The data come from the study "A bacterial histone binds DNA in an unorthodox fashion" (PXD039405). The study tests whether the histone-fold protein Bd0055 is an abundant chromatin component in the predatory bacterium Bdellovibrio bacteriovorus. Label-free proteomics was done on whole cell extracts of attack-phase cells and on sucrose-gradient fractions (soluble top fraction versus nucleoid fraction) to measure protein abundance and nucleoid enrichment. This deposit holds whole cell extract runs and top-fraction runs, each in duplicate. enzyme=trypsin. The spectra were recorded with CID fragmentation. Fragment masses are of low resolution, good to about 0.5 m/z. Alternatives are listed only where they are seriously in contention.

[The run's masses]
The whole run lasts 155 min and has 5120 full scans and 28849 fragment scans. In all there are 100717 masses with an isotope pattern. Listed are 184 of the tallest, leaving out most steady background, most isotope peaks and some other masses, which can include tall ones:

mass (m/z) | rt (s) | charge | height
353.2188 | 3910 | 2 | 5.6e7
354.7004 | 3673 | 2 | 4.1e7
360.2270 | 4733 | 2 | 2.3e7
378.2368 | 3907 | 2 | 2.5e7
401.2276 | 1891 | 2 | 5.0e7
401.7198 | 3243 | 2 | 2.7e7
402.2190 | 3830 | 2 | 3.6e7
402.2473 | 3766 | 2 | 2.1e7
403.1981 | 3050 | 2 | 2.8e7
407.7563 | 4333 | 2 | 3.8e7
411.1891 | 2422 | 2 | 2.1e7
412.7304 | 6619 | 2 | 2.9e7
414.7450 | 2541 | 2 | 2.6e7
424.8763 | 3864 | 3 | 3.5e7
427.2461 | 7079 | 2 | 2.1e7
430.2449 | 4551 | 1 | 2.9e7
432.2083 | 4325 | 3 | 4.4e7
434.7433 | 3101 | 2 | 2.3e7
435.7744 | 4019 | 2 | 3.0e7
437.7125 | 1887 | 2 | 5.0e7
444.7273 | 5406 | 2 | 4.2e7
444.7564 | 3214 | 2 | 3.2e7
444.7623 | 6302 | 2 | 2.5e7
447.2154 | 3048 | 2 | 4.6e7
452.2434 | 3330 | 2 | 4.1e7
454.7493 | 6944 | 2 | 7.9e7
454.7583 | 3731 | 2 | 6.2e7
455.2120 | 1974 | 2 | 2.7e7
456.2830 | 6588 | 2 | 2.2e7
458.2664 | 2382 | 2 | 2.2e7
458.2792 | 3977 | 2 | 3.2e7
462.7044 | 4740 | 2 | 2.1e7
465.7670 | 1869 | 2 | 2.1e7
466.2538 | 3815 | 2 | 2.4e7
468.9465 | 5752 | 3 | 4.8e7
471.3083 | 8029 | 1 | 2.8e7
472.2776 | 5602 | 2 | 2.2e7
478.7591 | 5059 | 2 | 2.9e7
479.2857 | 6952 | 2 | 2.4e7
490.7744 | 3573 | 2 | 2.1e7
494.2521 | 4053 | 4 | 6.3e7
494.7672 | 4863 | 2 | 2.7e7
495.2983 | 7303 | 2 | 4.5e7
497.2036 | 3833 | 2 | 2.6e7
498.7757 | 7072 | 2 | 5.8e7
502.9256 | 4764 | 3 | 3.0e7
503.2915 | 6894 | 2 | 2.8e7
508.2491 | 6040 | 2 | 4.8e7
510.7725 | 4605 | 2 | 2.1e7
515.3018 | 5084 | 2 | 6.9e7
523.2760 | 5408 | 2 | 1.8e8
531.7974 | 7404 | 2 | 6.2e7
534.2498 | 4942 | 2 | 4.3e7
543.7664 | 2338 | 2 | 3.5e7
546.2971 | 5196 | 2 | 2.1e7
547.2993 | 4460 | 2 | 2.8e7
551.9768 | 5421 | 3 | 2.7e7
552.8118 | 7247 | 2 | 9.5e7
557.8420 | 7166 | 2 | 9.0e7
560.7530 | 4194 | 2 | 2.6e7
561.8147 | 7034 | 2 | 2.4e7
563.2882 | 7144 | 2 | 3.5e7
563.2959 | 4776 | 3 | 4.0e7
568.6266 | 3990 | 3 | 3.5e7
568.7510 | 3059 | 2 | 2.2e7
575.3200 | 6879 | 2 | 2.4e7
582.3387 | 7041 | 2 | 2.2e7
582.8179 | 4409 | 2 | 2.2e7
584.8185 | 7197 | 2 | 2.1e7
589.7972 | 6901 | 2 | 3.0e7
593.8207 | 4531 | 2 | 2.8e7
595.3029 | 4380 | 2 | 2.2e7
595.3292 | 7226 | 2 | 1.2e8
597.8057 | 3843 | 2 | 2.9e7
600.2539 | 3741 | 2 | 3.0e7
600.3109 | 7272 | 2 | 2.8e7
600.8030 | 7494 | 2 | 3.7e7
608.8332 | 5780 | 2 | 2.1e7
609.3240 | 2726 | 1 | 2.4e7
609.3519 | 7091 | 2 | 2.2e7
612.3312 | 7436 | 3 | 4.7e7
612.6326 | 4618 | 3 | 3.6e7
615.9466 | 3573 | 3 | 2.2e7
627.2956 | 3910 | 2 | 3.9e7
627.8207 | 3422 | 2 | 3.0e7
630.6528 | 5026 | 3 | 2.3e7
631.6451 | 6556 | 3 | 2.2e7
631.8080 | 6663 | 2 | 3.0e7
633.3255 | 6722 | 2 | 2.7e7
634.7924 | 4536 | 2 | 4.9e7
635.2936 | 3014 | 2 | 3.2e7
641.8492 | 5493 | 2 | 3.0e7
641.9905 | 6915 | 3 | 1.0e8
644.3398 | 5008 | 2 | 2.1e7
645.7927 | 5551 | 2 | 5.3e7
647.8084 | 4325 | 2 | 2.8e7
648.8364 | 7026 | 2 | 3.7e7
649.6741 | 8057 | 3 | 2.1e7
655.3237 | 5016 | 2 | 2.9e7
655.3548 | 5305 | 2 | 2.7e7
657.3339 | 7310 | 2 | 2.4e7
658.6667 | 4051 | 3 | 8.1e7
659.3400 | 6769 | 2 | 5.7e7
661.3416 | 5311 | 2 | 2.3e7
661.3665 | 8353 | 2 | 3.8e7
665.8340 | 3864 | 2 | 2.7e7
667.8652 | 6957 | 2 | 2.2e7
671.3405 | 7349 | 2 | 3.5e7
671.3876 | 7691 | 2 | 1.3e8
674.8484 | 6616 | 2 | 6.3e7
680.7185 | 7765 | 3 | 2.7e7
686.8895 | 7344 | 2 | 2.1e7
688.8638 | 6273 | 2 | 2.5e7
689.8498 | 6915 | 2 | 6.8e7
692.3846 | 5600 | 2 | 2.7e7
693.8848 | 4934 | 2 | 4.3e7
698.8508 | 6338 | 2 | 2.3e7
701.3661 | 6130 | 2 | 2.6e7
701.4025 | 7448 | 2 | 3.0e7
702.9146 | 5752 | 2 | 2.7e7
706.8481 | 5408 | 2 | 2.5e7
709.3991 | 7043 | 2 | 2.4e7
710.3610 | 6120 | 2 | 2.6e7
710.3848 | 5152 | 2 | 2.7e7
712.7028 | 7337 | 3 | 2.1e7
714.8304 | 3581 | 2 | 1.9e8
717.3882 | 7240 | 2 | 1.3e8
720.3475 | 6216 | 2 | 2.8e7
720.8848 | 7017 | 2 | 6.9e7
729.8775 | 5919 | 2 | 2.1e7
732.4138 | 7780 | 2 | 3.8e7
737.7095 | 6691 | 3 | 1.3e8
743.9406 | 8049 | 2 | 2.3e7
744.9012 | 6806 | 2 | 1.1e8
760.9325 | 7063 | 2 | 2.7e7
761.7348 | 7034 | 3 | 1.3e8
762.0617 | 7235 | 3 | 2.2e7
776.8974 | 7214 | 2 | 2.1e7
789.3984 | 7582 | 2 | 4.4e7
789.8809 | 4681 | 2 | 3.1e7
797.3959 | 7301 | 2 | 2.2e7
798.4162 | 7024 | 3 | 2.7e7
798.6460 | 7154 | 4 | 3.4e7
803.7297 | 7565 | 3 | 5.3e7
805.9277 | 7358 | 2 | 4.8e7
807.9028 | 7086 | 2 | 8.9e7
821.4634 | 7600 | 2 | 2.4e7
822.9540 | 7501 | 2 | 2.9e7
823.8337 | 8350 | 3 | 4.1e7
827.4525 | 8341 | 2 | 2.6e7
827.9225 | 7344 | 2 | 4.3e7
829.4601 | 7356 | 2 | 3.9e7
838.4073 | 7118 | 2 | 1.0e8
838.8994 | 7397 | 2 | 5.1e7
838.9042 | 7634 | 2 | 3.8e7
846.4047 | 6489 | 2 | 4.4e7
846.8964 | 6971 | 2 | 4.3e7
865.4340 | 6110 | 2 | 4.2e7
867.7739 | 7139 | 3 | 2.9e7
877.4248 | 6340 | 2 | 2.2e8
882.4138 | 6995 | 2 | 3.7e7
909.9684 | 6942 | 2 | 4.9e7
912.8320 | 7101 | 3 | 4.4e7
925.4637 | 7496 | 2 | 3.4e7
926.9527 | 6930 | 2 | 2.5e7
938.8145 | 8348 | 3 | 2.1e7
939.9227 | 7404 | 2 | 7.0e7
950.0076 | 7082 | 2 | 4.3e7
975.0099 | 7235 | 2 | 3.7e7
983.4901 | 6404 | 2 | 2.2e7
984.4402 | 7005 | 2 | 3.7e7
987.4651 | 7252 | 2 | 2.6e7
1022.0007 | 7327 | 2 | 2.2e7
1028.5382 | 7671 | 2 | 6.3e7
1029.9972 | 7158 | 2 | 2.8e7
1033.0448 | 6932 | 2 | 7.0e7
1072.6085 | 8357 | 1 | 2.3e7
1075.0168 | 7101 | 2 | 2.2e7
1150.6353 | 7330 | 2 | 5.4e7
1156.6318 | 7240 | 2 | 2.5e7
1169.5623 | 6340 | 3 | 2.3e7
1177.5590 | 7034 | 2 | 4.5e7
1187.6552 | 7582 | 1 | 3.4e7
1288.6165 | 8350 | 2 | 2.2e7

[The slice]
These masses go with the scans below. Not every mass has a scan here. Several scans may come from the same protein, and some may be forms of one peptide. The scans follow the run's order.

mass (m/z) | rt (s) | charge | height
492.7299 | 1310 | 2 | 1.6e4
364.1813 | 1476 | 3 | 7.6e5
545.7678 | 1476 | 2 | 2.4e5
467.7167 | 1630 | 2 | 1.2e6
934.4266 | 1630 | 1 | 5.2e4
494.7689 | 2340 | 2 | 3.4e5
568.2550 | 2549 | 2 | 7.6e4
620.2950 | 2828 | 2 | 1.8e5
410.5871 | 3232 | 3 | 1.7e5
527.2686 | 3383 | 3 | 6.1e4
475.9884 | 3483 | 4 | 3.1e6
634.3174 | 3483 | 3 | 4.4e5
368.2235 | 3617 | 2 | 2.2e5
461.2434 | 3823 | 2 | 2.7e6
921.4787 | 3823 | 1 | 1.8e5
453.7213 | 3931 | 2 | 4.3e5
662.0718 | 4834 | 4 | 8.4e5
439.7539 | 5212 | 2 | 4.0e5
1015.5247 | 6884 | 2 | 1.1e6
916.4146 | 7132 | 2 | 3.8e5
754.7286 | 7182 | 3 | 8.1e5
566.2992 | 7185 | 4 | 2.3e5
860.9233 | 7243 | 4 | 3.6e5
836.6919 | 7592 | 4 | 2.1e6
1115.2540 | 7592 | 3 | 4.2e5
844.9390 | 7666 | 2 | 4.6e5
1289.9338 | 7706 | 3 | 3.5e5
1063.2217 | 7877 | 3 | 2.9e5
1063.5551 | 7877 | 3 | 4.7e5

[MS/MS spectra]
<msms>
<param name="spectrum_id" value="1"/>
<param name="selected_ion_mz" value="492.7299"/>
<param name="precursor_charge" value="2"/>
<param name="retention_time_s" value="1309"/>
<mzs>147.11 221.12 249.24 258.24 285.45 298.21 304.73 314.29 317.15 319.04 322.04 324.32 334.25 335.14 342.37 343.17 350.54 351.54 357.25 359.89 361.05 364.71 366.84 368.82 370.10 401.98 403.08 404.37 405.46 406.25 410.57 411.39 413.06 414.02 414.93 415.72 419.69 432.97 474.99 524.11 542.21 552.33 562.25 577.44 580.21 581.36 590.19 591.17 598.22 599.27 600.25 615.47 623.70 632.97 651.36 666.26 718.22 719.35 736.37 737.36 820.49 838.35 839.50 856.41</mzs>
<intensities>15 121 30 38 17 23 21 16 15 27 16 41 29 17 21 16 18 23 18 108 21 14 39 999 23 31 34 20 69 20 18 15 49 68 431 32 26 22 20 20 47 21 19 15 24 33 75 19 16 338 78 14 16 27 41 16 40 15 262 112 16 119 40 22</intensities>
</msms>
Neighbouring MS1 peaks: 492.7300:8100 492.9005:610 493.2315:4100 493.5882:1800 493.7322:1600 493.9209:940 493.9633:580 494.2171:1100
Ions assigned: no ion series assigned
Best match: no peptide assigned

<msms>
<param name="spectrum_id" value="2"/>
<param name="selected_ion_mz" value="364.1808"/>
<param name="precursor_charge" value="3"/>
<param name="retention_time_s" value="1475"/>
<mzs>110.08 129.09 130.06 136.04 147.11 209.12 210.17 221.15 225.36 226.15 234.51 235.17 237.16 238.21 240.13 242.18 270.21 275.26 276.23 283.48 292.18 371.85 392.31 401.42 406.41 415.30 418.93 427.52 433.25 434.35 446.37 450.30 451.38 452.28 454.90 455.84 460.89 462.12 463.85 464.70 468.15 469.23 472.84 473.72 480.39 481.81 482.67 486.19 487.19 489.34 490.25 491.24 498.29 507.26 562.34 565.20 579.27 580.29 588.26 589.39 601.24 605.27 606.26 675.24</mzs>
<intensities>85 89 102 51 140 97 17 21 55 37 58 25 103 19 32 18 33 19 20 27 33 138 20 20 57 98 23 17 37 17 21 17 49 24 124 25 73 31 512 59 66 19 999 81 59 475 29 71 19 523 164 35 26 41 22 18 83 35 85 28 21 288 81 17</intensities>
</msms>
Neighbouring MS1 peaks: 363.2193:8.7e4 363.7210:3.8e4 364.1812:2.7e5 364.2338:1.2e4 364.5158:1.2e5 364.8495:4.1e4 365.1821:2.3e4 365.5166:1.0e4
Ions assigned: {"b8++": 472.84, "b8-H2O++": 463.85, "b5": 605.27, "y1": 147.11, "b6++": 371.85, "y1-NH3": 130.06, "b7++": 415.30, "a1 or y1-H2O": 129.09, "b5-NH3": 588.26, "immonium H": 110.08, "b5 isotope": 606.26, "y4": 486.19, "immonium Y": 136.04, "b2": 270.21, "b5-NH3 isotope": 589.39, "y5": 601.24, "y4 isotope": 487.19}
Best match: RIGYDHSDK (prob. 99%)

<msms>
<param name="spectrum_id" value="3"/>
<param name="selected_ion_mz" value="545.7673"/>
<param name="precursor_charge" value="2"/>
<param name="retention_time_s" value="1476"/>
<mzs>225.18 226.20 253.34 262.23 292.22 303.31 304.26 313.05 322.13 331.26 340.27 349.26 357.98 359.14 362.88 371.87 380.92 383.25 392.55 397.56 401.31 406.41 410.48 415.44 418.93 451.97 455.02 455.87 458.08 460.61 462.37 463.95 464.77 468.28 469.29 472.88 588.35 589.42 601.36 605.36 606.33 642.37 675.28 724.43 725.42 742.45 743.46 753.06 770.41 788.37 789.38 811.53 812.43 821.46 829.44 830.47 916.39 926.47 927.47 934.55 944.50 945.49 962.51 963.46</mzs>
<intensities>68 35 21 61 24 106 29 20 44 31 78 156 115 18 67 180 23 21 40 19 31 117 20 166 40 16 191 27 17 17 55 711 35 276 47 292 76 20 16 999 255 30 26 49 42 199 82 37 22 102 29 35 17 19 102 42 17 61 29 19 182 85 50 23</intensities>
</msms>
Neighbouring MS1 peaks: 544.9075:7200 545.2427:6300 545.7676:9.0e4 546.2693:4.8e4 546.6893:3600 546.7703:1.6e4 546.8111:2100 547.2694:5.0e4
Same neutral mass as scan 2, at another charge and at about the same time. Recurring here: scan 2's b5, b6++, b7++ and b8++.
Ions assigned: {"b5": 605.36, "b8-H2O++": 463.95, "b8++": 472.88, "b5 isotope": 606.33, "b6": 742.45, "b8": 944.50, "b6++": 371.87, "b7++": 415.44, "y3": 349.26, "b5++": 303.31, "b7": 829.44, "b8 isotope": 945.49, "b6 isotope": 743.46, "b5-NH3": 588.35, "b8-H2O": 926.47, "y2": 262.23, "a4": 462.37, "b6-H2O": 724.43, "b7 isotope": 830.47, "b7-H2O": 811.53, "y3-H2O": 331.26, "b2-NH3": 253.34, "b5-NH3 isotope": 589.42}
Best match: RIGYDHSDK (prob. 99%)

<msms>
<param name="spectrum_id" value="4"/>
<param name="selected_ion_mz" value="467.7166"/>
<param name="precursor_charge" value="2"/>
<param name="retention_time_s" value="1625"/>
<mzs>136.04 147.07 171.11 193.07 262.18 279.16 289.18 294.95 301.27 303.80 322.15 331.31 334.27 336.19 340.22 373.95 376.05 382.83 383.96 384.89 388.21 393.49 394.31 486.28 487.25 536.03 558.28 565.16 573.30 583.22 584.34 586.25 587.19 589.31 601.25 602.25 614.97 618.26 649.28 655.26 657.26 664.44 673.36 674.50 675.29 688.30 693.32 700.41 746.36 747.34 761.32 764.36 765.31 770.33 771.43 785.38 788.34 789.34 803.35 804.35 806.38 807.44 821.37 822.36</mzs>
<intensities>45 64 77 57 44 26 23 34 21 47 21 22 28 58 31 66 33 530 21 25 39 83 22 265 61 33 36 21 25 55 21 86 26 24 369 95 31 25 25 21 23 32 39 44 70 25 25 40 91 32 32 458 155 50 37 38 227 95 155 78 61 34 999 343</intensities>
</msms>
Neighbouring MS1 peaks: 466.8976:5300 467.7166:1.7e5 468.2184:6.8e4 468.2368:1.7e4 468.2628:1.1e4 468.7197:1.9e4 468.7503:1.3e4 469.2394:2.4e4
Relative to scan 3, this peptide measures about 156.10 Da lighter. The peaks in common include that scan's y2. Shifted by that mass: scan 3's b6 to 586.25 (b5 here), b7 to 673.36 (b6 here), b8 to 788.34 (b7 here).
Ions assigned: {"y7": 821.37, "y6++": 382.83, "y6": 764.36, "y5": 601.25, "y7 isotope": 822.36, "y4": 486.28, "b7": 788.34, "y7-H2O": 803.35, "y6 isotope": 765.31, "b7 isotope": 789.34, "y5 isotope": 602.25, "y6-H2O": 746.36, "b5": 586.25, "b2": 171.11, "y1": 147.07, "y4 isotope": 487.25, "y5-H2O": 583.22, "b7-H2O": 770.33, "immonium Y": 136.04, "y2": 262.18, "b6": 673.36, "a5": 558.28, "b3": 334.27, "b5 isotope": 587.19, "b6-H2O": 655.26, "y5-H2O isotope": 584.34}
Best match: IGYDHSDK (prob. 99%)

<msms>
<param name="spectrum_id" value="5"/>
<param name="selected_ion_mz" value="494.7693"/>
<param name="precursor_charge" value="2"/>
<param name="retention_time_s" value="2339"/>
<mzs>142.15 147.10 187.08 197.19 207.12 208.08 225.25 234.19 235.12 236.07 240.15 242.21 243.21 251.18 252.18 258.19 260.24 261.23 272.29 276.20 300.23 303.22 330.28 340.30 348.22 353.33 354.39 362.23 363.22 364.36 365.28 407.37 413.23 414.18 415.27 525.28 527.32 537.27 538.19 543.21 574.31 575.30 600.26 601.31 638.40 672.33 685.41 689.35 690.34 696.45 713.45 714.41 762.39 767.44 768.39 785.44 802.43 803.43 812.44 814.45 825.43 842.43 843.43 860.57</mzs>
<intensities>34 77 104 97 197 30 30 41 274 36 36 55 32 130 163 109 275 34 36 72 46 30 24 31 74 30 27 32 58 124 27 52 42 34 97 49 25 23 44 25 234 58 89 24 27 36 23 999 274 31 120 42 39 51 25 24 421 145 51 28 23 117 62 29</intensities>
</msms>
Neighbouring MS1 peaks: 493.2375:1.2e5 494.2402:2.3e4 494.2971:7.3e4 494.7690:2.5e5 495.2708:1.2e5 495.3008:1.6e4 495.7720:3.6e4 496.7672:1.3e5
Ions assigned: {"y5": 689.35, "y6": 802.43, "y5 isotope": 690.34, "y6 isotope": 803.43, "b5": 713.45, "b6": 842.43, "y2-H2O": 258.19, "b4": 600.26, "y1": 147.10, "y2": 276.20, "b6 isotope": 843.43, "b2": 300.23, "b5 isotope": 714.41, "y5-NH3": 672.33, "a6": 814.45, "y6-NH3": 785.44, "b4 isotope": 601.31, "b6-NH3": 825.43, "a5": 685.41}
Best match: WLNWLEK (prob. 99%)

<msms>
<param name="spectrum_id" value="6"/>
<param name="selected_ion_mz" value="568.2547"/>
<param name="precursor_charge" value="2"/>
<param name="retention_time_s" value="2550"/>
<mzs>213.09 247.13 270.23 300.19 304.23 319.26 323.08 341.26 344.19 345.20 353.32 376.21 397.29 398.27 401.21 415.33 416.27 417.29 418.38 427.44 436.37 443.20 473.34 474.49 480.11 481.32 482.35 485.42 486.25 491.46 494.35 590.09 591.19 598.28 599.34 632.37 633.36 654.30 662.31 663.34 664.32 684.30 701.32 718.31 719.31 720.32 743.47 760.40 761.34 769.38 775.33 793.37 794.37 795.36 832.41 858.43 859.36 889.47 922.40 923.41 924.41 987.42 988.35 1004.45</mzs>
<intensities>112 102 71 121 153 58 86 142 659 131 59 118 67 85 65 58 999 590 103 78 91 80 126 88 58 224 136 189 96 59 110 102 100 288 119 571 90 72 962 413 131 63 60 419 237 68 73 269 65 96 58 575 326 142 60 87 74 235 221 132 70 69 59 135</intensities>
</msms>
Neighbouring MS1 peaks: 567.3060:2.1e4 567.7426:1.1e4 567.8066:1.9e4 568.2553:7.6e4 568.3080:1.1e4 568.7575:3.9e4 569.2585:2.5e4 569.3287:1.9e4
Ions assigned: {"y3": 417.29, "y5": 632.37, "y6": 760.40, "y7": 889.47, "y2": 304.23, "y8": 1004.45, "b3": 376.21, "y3 isotope": 418.38, "b2": 247.13, "y5 isotope": 633.36, "y6-NH3": 743.47, "y8-NH3": 987.42, "y6 isotope": 761.34, "b7": 832.41, "b6-H2O": 701.32}
Best match: MDEQSQIER (prob. 99%)

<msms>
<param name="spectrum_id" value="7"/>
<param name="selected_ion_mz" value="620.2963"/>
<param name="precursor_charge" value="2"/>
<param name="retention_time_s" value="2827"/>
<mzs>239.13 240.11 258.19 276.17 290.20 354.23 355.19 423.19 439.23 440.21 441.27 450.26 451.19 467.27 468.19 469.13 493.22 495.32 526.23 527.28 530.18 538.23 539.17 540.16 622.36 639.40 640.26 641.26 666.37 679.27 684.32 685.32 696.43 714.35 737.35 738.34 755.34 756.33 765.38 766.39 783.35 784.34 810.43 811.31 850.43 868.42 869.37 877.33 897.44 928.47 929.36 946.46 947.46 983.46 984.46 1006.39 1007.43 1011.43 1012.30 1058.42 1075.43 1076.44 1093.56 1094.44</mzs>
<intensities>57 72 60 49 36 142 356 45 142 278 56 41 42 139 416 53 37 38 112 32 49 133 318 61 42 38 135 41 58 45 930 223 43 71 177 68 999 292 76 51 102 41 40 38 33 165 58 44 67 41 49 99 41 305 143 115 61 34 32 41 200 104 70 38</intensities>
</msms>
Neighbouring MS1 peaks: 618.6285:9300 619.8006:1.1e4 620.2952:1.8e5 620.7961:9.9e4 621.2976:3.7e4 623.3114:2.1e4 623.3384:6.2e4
Ions assigned: {"y7": 755.34, "y6": 684.32, "b4-NH3": 468.19, "b3-NH3": 355.19, "b5-NH3": 539.17, "y9": 983.46, "y7 isotope": 756.33, "y6 isotope": 685.32, "b10-H2O": 1075.43, "y7-H2O": 737.35, "y8": 868.42, "y9 isotope": 984.46, "b3-H2O": 354.23, "y3": 439.23, "b4-H2O": 467.27, "b6-NH3": 640.26, "b5-H2O": 538.23, "y4": 526.23, "b8-H2O": 783.35, "b9-H2O": 946.46, "b2-NH3": 240.11, "b7": 714.35, "b5-NH3 isotope": 540.16, "y2-H2O": 258.19, "y8 isotope": 869.37, "y6-H2O": 666.37, "b2-H2O": 239.13, "b4-NH3 isotope": 469.13, "y2": 276.17, "b6-NH3 isotope": 641.26, "b6-H2O": 639.40, "y8-H2O": 850.43, "y4 isotope": 527.28}
Best match: QQDLATGSYEK (prob. 99%)

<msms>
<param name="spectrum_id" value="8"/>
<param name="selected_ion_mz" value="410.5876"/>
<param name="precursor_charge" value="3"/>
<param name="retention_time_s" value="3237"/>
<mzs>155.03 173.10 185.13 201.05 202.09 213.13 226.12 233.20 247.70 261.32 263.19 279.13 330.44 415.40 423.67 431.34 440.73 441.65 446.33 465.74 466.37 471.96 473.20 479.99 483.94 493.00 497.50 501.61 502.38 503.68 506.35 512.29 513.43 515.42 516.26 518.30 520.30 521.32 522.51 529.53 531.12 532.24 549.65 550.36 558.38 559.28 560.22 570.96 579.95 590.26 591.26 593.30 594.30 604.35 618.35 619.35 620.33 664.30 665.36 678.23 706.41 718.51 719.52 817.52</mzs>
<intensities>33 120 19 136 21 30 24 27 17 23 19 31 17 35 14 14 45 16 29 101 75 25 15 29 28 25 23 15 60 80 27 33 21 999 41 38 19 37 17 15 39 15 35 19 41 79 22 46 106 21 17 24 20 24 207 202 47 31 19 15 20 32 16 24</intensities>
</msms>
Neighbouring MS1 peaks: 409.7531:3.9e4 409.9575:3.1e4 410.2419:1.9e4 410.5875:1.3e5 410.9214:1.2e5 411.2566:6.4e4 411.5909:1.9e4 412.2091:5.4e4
Ions assigned: no ion series assigned
Best match: unassigned

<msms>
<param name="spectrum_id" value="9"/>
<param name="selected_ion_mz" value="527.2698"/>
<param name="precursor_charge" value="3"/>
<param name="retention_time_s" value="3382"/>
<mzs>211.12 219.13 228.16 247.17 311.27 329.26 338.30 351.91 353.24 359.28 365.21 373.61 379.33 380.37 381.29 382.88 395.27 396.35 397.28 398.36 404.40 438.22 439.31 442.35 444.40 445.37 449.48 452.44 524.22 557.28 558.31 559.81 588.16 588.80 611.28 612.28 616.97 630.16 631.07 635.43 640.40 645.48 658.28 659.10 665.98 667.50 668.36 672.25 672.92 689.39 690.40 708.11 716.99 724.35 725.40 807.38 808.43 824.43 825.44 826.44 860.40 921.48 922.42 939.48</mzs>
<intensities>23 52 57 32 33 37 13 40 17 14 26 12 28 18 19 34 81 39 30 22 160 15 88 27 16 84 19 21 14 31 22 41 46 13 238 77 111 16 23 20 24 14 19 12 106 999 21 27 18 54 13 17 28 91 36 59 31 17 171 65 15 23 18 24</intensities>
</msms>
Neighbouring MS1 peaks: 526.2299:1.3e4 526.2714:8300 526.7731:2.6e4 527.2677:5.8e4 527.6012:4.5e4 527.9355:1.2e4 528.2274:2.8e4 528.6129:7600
Ions assigned: {"y14++": 667.50, "b13++": 611.28, "y13++": 616.97, "y14-H2O+++ or b9++": 439.31, "y14+++": 445.37, "a2": 219.13, "y11++": 559.81, "b2": 247.17, "y15++": 716.99}
Best match: FVTGGPM(ox)GDAGLTGRK (prob. 95%)

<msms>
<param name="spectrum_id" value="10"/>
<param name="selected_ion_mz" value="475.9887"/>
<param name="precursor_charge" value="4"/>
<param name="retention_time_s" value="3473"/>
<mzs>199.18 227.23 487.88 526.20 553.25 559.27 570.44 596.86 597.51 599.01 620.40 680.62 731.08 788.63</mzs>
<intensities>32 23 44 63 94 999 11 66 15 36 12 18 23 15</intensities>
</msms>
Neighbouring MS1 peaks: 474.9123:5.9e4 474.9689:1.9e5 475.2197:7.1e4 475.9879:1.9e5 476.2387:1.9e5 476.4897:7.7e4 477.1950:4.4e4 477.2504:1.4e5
Ions assigned: {"y18+++": 559.27, "y18-H2O+++": 553.25, "y19+++": 596.86, "y17+++": 526.20, "y16+++": 487.88, "y14++": 599.01, "a2": 199.18, "y16++": 731.08, "b2": 227.23}
Best match: IIVDTYGGHGAHGGGAFSGK (prob. 90%)

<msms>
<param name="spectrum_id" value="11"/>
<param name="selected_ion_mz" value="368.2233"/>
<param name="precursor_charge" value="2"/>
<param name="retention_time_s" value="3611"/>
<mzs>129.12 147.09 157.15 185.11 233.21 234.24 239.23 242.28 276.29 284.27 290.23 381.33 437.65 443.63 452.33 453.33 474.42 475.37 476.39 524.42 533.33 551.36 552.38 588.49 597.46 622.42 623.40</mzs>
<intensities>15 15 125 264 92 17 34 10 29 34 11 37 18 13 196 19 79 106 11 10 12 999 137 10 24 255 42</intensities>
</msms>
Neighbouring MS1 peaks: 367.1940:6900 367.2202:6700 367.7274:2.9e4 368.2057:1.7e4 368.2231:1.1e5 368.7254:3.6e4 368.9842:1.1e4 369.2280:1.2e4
Ions assigned: {"y5": 551.36, "b2": 185.11, "y6": 622.42, "y4": 452.33, "y5 isotope": 552.38, "a2": 157.15, "a5": 474.42, "y6 isotope": 623.40, "y3": 381.33, "b3": 284.27, "y5++": 276.29, "y4 isotope": 453.33}
Best match: IAVAFSK (prob. 98%)

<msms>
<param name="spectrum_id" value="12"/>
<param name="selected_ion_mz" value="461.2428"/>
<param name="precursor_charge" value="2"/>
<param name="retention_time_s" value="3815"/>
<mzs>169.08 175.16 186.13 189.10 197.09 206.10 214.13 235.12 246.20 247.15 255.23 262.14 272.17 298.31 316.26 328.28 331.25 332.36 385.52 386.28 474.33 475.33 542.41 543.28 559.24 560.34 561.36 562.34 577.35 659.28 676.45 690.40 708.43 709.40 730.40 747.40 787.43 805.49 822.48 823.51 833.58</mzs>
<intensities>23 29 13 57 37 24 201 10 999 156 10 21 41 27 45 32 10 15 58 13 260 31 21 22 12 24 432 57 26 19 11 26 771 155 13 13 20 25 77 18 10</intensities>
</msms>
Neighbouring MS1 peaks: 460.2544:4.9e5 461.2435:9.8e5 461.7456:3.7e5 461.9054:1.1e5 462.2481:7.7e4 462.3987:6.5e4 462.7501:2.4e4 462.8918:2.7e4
Ions assigned: {"y2": 246.20, "y6": 708.43, "y5": 561.36, "y4": 474.33, "b2": 214.13, "y6 isotope": 709.40, "y7": 822.48, "y5 isotope": 562.34, "y5-H2O++": 272.17, "b2-NH3": 197.09, "y3-NH3": 328.28, "y4 isotope": 475.33, "y1": 175.16, "b5": 577.35, "y6-H2O": 690.40, "y7-NH3": 805.49, "b5-NH3": 560.34, "y5-H2O": 543.28, "y7 isotope": 823.51, "b7": 747.40}
Best match: VNFSEVAR (prob. 99%)

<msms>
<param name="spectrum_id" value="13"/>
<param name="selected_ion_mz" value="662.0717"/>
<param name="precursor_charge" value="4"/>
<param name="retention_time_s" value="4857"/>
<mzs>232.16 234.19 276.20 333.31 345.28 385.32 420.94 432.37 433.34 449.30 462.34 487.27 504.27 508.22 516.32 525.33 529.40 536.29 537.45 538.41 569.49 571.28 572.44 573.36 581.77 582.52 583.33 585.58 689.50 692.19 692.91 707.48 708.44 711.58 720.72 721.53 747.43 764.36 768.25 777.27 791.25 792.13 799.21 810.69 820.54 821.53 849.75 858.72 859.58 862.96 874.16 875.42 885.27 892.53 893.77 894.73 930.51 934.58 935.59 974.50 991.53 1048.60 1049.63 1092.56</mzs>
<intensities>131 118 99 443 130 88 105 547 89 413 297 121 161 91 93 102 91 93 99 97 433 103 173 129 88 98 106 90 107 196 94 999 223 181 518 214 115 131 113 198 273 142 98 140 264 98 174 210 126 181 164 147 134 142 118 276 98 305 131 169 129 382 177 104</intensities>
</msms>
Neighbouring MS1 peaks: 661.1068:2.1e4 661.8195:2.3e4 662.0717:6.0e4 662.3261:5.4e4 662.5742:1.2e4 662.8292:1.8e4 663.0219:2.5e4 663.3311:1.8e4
Ions assigned: no ion series assigned
Best match: no reliable match

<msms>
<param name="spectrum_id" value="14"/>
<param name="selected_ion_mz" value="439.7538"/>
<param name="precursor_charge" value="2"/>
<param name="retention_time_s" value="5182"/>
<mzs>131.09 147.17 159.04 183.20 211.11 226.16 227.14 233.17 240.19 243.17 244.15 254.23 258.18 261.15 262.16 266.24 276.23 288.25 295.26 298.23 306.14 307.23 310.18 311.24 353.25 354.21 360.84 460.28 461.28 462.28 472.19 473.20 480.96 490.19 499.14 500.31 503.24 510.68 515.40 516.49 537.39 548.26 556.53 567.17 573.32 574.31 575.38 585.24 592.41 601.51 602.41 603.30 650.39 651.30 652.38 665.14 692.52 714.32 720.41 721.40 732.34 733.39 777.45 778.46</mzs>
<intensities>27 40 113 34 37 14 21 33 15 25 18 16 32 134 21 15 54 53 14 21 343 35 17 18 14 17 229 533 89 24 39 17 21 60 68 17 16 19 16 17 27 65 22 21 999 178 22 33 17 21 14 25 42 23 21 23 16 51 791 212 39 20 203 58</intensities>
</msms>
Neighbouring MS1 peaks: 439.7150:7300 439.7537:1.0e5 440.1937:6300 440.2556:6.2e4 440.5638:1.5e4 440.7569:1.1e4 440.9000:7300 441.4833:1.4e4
Ions assigned: {"y5": 573.32, "y6": 720.41, "y4": 460.28, "b3": 306.14, "y6++": 360.84, "y6 isotope": 721.40, "y7": 777.45, "y5 isotope": 574.31, "b2": 159.04, "y4 isotope": 461.28, "b5": 490.19, "y7 isotope": 778.46, "y2": 276.23, "b3-H2O": 288.25, "b7-H2O": 714.32, "y1": 147.17, "b7": 732.34, "b5-H2O": 472.19, "b6-H2O": 585.24, "y2-H2O": 258.18, "a2": 131.09, "b6": 603.30, "b7 isotope": 733.39, "b5-H2O isotope": 473.20}
Best match: TGFLALEK (prob. 99%)

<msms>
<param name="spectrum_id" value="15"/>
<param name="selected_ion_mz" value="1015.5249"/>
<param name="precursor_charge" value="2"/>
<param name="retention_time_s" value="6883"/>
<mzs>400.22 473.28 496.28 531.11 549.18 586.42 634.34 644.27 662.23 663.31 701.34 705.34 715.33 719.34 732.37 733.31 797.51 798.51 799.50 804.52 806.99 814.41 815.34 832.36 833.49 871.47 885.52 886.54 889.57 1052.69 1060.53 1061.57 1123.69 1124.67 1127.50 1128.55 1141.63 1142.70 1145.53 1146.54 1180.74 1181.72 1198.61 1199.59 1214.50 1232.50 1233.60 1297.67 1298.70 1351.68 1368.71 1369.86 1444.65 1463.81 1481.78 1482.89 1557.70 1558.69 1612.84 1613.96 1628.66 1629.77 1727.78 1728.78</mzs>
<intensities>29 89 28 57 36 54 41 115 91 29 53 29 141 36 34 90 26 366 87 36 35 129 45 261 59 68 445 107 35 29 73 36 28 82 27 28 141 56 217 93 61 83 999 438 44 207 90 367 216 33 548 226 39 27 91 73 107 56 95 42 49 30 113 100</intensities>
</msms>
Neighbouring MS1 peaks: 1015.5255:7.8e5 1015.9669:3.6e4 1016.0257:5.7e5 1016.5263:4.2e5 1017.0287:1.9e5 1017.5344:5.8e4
Ions assigned: {"y12": 1198.61, "y14": 1368.71, "y9": 885.52, "y12 isotope": 1199.59, "y13": 1297.67, "y8": 798.51, "b8": 832.36, "y14 isotope": 1369.86, "b11": 1145.53, "y13 isotope": 1298.70, "b12": 1232.50, "b7-H2O": 715.33, "y11": 1141.63, "b8-H2O": 814.41, "b6-H2O": 644.27, "b17": 1727.78, "b15": 1557.70, "y9 isotope": 886.54, "b17 isotope": 1728.78, "y16": 1612.84, "b11 isotope": 1146.54, "b6": 662.23, "y15": 1481.78, "b12 isotope": 1233.60, "b7": 733.31, "y5": 473.28, "y8 isotope": 799.50, "y15 isotope": 1482.89, "b9-H2O": 871.47, "y12-H2O": 1180.74, "b8 isotope": 833.49, "b5-H2O": 531.11, "y11 isotope": 1142.70, "b15 isotope": 1558.69, "y6": 586.42, "y7": 701.34, "b16": 1628.66, "b12-H2O": 1214.50, "y16 isotope": 1613.96, "a6": 634.34, "b14": 1444.65, "a8": 804.52, "b5": 549.18, "b9": 889.57, "y16++": 806.99, "y15-H2O++": 732.37, "y14-NH3": 1351.68, "b16 isotope": 1629.77, "b4-H2O": 400.22, "a7": 705.34, "b6 isotope": 663.31, "y11-H2O": 1123.69, "b11-NH3": 1128.55, "b11-H2O": 1127.50, "y15-H2O": 1463.81}
Best match: TC(cam)GVMIAVGQQSPDIAVGVK (prob. 99%)

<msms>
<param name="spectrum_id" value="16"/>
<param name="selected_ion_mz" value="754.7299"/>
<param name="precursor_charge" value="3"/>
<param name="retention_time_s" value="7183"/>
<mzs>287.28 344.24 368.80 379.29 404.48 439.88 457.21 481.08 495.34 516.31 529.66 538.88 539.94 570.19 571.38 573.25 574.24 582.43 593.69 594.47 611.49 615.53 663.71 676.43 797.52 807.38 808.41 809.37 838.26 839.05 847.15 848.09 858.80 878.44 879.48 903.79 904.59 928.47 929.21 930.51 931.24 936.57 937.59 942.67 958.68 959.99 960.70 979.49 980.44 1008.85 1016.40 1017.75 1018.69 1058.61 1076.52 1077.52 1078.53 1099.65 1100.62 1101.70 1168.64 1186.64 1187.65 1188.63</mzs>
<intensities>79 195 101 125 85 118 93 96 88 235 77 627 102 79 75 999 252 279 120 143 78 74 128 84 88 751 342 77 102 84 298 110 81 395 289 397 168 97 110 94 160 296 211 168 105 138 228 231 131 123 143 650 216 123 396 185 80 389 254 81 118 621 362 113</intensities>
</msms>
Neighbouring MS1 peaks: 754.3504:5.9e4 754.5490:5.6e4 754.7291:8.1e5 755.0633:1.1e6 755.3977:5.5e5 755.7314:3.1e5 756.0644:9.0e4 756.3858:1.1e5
Ions assigned: {"y5": 573.25, "y7": 807.38, "y18++": 1017.75, "y10++": 538.88, "b10": 1186.64, "y16++": 903.79, "y10": 1076.52, "y8": 878.44, "b9": 1099.65, "b10 isotope": 1187.65, "y7 isotope": 808.41, "y15++": 847.15, "b8": 936.57, "y11++": 582.43, "b9 isotope": 1100.62, "y5 isotope": 574.24, "y4": 516.31, "y9": 979.49, "b8 isotope": 937.59, "b3": 344.24, "y10 isotope": 1077.52, "b17++": 942.67, "y17++": 959.99, "y9 isotope": 980.44, "y12++": 663.71, "y3": 379.29, "b10-H2O": 1168.64, "y8++": 439.88, "y6++": 368.80, "b4": 457.21, "b5": 570.19, "y5++": 287.28, "y10-H2O++": 529.66}
Best match: DLDLLRPIYSPTAAYGHFGR (prob. 99%)

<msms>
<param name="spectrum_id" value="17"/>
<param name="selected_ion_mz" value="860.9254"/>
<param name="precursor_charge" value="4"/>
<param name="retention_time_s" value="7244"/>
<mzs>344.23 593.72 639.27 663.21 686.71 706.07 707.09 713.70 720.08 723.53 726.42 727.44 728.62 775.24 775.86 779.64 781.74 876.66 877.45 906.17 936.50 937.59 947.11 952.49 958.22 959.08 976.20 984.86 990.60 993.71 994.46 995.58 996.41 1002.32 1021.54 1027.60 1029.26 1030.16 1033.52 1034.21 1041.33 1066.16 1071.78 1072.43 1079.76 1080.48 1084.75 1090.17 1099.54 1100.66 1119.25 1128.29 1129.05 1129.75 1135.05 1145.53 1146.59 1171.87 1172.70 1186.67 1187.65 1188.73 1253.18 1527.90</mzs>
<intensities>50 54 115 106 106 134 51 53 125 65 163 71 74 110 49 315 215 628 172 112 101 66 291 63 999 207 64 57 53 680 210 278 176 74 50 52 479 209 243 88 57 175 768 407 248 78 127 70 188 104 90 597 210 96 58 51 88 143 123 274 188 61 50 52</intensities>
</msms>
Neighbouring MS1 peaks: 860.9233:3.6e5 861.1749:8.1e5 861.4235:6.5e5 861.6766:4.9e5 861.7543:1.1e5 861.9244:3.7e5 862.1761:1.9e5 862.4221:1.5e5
Compared with scan 16, this peptide measures about 1178.50 Da heavier. Recurring here: scan 16's b3, b8, b9 and b10. Moved by the same mass, divided by the ion's charge: scan 16's y5++ to 876.66 (y14++ here), y6++ to 958.22 (y15++ here), y8++ to 1029.26 (y17++ here), y10++ to 1128.29 (y19++ here), y11++ to 1171.87 (y20++ here).
Ions assigned: {"y15++": 958.22, "y27+++": 1071.78, "y16++": 993.71, "y14++": 876.66, "y19++": 1128.29, "y17++": 1029.26, "y12++": 779.64, "y25+++": 995.58, "b10": 1186.67, "y18++": 1079.76, "y26+++": 1033.52, "y20+++": 781.74, "b9": 1099.54, "b10 isotope": 1187.65, "b6": 726.42, "y20++": 1171.87, "y11++": 706.07, "y15+++": 639.27, "y17+++": 686.71, "b9 isotope": 1100.66, "b8": 936.50, "y19-H2O++": 1119.25, "b13++": 728.62, "b6 isotope": 727.44, "b8 isotope": 937.59, "y21++": 1253.18, "b3": 344.23}
Best match: DLDLLRPIYSPTAAYGHFGRNEESFTWER (prob. 99%)

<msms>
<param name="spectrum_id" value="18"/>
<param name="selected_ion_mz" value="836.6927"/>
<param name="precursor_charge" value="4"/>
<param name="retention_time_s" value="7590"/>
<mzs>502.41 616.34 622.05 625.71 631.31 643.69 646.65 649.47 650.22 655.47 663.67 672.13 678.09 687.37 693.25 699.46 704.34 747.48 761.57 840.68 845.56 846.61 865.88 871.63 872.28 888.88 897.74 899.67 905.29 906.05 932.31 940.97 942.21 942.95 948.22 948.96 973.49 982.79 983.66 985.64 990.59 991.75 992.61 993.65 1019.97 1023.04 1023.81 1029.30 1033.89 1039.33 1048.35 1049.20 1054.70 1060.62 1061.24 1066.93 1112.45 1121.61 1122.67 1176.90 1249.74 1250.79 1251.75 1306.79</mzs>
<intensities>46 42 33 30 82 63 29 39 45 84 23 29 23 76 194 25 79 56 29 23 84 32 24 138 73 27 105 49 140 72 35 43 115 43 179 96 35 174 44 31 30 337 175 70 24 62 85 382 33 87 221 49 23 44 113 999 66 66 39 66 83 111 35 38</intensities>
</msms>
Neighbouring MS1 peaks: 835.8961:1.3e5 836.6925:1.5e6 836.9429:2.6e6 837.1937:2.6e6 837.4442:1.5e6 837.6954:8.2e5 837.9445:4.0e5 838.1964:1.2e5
Ions assigned: {"b29+++": 1066.93, "b28+++": 1029.30, "b19++": 991.75, "b20++": 1048.35, "b26+++": 948.22, "b19-H2O++": 982.79, "b25+++": 905.29, "b24+++": 871.63, "b17++ or y24+++": 897.74, "b20-H2O++": 1039.33, "y7": 845.56, "y10": 1249.74, "y5": 631.31, "y9": 1121.61, "y4": 502.41, "y9 isotope": 1122.67, "b24++": 1306.79, "y7 isotope": 846.61, "b16++": 840.68}
Best match: RIDAVVISTQHADSVSNSTIQEFITEELIK (prob. 99%)

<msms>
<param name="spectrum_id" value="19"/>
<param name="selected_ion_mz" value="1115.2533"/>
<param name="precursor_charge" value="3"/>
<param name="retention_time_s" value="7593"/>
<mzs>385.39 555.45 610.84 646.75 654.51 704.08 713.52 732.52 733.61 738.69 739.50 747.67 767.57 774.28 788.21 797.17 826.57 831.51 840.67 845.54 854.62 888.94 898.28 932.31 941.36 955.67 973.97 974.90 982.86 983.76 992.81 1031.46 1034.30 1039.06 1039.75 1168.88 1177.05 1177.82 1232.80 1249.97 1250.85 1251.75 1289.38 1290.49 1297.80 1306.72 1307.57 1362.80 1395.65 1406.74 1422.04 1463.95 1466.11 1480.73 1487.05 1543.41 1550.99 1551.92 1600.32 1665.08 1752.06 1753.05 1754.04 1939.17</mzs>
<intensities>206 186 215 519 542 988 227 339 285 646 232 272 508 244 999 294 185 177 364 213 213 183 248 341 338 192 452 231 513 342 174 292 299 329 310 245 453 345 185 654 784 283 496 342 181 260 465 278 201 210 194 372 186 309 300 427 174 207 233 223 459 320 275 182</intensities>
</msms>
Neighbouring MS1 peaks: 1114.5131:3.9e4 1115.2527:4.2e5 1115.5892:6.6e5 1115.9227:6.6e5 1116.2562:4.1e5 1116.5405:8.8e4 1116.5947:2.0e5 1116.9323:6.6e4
Same neutral mass as scan 18, at another charge and at about the same time. Shared peaks include that scan's b16++, b24++ and y7.
Ions assigned: {"b15-H2O++": 788.21, "b13++": 704.08, "y10 or b23++": 1249.97, "b6": 654.51, "b12++": 646.75, "b7": 767.57, "y23++": 1289.38, "y15": 1752.06, "b22++": 1177.05, "y12": 1463.95, "b16++": 840.67, "b18-H2O++": 932.31, "y6": 732.52, "b18++": 941.36, "y15 isotope": 1753.05, "y27++": 1480.73, "b15++": 797.17, "y11": 1362.80, "b14++": 747.67, "b24++": 1306.72, "y14": 1665.08, "b11++": 610.84, "y7": 845.54, "b8": 854.62, "b13": 1406.74, "y13 isotope": 1551.92, "b3": 385.39, "y25++": 1395.65, "b26++": 1422.04, "b9": 955.67, "b5": 555.45, "a8": 826.57, "y10-NH3": 1232.80, "b24-H2O++": 1297.80, "y13": 1550.99, "y8": 992.81}
Best match: RIDAVVISTQHADSVSNSTIQEFITEELIK (prob. 99%)

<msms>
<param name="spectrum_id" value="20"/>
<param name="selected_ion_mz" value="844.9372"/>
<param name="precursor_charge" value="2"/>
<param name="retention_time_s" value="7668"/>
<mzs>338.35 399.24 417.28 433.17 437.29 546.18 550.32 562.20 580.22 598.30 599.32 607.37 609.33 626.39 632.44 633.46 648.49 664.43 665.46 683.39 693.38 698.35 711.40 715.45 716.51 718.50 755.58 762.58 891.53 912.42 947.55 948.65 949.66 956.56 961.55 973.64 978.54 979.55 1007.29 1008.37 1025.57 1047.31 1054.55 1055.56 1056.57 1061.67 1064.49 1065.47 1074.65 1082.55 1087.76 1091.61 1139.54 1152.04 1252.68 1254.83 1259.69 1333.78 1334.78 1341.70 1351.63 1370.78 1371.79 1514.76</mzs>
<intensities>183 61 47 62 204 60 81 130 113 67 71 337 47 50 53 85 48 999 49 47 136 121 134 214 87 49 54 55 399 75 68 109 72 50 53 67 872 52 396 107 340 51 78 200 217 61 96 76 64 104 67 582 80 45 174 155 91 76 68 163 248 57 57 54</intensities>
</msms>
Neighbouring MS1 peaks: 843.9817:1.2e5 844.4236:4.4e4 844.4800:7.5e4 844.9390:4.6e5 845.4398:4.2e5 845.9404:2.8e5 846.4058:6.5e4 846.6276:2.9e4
Ions assigned: {"y6": 664.43, "y9": 978.54, "y10": 1091.61, "y8": 891.53, "b9": 1025.57, "y5": 607.37, "b13": 1351.63, "y3": 437.29, "y2": 338.35, "b12": 1252.68, "y12": 1341.70, "y11": 1254.83, "b6-H2O": 693.38, "b6": 711.40, "b5-H2O": 580.22, "b10": 1082.55, "b10-H2O": 1064.49, "y4": 550.32, "b11": 1139.54, "a10": 1054.55, "b13-H2O": 1333.78, "b8": 912.42, "b5": 598.30, "y10-NH3": 1074.65, "b14": 1514.76, "y9-NH3": 961.55, "y9 isotope": 979.55, "y6 isotope": 665.46, "a6": 683.39, "b4-H2O": 417.28}
Best match: EAFSYLSNLGGLVYR (prob. 75%); EAFSYLSNIGGLVYR (prob. 20%)
The I/L forms fit the peaks equally well.

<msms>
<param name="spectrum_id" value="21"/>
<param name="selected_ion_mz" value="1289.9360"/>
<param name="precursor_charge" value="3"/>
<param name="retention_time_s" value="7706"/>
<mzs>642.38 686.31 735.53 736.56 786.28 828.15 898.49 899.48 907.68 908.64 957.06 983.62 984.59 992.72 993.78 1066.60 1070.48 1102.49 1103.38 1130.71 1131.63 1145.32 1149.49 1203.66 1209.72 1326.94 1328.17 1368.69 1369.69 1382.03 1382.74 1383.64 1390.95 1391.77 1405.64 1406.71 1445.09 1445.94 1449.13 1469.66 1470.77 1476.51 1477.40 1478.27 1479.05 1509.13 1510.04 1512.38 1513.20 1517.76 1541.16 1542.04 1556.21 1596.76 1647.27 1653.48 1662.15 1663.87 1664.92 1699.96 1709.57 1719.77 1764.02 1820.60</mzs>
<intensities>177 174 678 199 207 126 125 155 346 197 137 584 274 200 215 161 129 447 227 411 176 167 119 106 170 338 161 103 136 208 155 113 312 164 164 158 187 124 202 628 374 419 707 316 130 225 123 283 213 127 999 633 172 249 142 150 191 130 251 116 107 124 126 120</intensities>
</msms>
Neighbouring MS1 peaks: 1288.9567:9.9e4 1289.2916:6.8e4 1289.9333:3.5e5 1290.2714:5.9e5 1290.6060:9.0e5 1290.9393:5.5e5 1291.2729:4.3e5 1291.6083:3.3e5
Ions assigned: {"y29++": 1541.16, "y20+++ or y13++": 735.53, "y13": 1469.66, "y9": 983.62, "y20++": 1102.49, "y27++": 1476.51, "y10": 1130.71, "y13 isotope": 1470.77, "y16++": 907.68, "y24++": 1326.94, "y25++": 1390.95, "y28++": 1512.38, "y9 isotope": 984.59, "b16": 1664.92, "y14++": 786.28, "y18++": 992.72, "y31++": 1662.15, "b6-H2O": 642.38, "y10 isotope": 1131.63, "y6": 686.31, "b9-NH3": 899.48, "y17++": 957.06, "b26++ or b14-NH3": 1369.69, "b11-H2O or y30+++": 1070.48, "b15": 1517.76, "b9-H2O": 898.49, "y32++": 1719.77, "b22++": 1149.49, "y15": 1699.96, "b14-H2O": 1368.69}
Best match: ETLSDNQGAGDQGLMFGYAVNETPELM(ox)PLSIAMSHK (prob. 90%); ETLSDNQGAGDQGLMFGYAVNETPELMPLSIAM(ox)SHK (prob. 5%)
Too few site-determining ions to place the modification firmly.

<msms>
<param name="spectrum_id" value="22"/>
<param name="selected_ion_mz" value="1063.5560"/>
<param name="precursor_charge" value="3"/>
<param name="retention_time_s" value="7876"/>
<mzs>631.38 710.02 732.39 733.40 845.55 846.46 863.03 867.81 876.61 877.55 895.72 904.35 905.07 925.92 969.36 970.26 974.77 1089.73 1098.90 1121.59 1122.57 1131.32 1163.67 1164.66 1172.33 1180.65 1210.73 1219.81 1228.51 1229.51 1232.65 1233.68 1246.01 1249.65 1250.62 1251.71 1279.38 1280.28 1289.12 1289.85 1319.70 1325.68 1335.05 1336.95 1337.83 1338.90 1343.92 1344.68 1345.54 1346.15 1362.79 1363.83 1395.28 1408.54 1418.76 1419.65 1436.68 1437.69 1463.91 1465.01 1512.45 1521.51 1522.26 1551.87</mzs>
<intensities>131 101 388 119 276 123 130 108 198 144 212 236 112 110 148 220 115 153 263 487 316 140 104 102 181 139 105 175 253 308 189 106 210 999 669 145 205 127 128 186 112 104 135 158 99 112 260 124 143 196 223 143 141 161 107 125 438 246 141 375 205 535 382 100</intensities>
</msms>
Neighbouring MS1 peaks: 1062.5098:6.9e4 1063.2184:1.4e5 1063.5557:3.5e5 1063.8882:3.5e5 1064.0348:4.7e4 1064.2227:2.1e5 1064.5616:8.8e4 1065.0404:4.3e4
Ions assigned: {"y10": 1249.65, "b28++": 1521.51, "y9": 1121.59, "b14": 1436.68, "y6": 732.39, "b27++": 1465.01, "y9 isotope": 1122.57, "y7": 845.55, "b25++": 1343.92, "b23++": 1228.51, "b14 isotope": 1437.69, "y11": 1362.79, "b19++": 970.26, "b24++": 1279.38, "y15++": 876.61, "y24++": 1346.15, "b12-H2O or y10-NH3": 1232.65, "b22++": 1172.33, "y11 isotope": 1363.83, "y25++": 1395.28, "y12": 1463.91, "y20++": 1131.32, "y5": 631.38, "b17++": 863.03, "y23++": 1289.12, "y7 isotope": 846.46, "y6 isotope": 733.40, "y16++": 925.92, "b14-H2O": 1418.76, "b14-H2O++": 710.02}
Best match: IDAVVISTQHADSVSNSTIQEFITEELIK picked at isotope +1 (prob. 90%)

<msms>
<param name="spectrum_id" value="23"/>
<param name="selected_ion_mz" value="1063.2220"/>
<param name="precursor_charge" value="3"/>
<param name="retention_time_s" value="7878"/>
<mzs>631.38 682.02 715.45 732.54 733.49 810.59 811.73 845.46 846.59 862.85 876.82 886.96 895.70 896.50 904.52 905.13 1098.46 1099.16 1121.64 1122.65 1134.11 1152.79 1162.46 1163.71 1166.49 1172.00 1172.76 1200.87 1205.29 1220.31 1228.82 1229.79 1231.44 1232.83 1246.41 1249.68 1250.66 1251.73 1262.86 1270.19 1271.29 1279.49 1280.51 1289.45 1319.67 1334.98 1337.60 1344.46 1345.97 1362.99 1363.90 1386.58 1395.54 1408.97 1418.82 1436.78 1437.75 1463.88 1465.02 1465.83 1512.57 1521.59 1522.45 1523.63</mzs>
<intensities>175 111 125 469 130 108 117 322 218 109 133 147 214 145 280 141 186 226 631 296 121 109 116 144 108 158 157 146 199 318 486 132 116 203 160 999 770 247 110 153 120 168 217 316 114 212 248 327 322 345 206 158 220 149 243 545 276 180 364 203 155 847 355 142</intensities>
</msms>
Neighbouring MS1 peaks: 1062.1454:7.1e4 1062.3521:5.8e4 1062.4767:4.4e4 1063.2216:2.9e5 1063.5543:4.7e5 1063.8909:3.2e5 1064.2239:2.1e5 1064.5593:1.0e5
Compared with scan 19, the neutral mass is about 156.09 Da lighter. The peaks in common include scan 19's y6, y7, y12, y23++ and y25++. Moved by the same mass, divided by the ion's charge: scan 19's b24++ to 1228.82 (b23++ here).
Ions assigned: {"y10": 1249.68, "b28++": 1521.59, "y9": 1121.64, "b14": 1436.78, "b23++": 1228.82, "y6": 732.54, "b27++": 1465.02, "y7": 845.46, "y24++": 1345.97, "y23++": 1289.45, "y9 isotope": 1122.65, "b18-H2O++": 904.52, "b14 isotope": 1437.75, "b13": 1337.60, "y25++": 1395.54, "y7 isotope": 846.59, "y12": 1463.88, "y5": 631.38, "b24++": 1279.49, "b24-H2O++": 1270.19, "y15++": 876.82, "y6 isotope": 733.49, "y6-NH3": 715.45, "b13-H2O": 1319.67, "y11++": 682.02, "b16-H2O++": 810.59}
Best match: IDAVVISTQHADSVSNSTIQEFITEELIK (prob. 99%)

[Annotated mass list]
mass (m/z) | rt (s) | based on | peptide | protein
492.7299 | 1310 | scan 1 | not assigned | -
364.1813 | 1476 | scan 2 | RIGYDHSDK | metK
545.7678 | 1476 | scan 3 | RIGYDHSDK | metK
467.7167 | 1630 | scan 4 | IGYDHSDK | metK
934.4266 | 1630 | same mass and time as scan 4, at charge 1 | IGYDHSDK | metK
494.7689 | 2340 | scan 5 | WLNWLEK | Transposase (Q9ZGV1)
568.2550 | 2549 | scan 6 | MDEQSQIER | Tetratricopeptide repeat protein (Q6MHX5)
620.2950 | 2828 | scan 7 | QQDLATGSYEK | Tetratricopeptide repeat protein (Q6MHX5)
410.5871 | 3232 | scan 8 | not assigned | -
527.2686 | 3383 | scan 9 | FVTGGPM(ox)GDAGLTGRK | metK
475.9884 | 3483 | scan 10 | IIVDTYGGHGAHGGGAFSGK | metK
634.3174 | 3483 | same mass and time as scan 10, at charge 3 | IIVDTYGGHGAHGGGAFSGK | metK
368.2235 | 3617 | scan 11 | IAVAFSK | rnhA
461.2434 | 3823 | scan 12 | VNFSEVAR | metK
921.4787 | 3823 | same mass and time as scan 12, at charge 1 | VNFSEVAR | metK
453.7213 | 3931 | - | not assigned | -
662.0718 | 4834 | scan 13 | not assigned | -
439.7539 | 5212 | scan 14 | TGFLALEK | Tetratricopeptide repeat protein (Q6MHX5)
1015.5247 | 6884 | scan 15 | TC(cam)GVMIAVGQQSPDIAVGVK | metK
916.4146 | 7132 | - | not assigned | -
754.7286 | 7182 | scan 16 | DLDLLRPIYSPTAAYGHFGR | metK
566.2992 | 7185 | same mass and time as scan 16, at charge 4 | DLDLLRPIYSPTAAYGHFGR | metK
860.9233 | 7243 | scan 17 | DLDLLRPIYSPTAAYGHFGRNEESFTWER | metK
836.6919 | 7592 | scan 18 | RIDAVVISTQHADSVSNSTIQEFITEELIK | metK
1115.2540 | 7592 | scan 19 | RIDAVVISTQHADSVSNSTIQEFITEELIK | metK
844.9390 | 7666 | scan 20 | EAFSYLSNLGGLVYR (I or L uncertain) | rnhA
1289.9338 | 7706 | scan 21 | ETLSDNQGAGDQGLMFGYAVNETPELM(ox)PLSIAMSHK (site uncertain) | metK
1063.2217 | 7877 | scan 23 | IDAVVISTQHADSVSNSTIQEFITEELIK | metK
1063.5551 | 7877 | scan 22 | IDAVVISTQHADSVSNSTIQEFITEELIK picked at isotope +1 | metK

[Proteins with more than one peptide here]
- Scans 2, 3, 4, 9, 10, 12, 15, 16, 17, 18, 19, 21, 22 and 23: 11 peptides of S-adenosylmethionine synthase (metK, Q6MPK2). These scans cover residues 63-70, 75-83, 89-144, 180-209, 231-266 and 344-372 of its 387 residues.
- Scans 6, 7 and 14: 3 peptides of Tetratricopeptide repeat protein (Bd3409, Q6MHX5). These scans cover residues 359-366, 749-757 and 850-860 of its 940 residues.
- Scans 11 and 20: 2 peptides of Ribonuclease H (rnhA, Q6MIM3). These scans cover residues 158-164 and 203-217 of its 263 residues.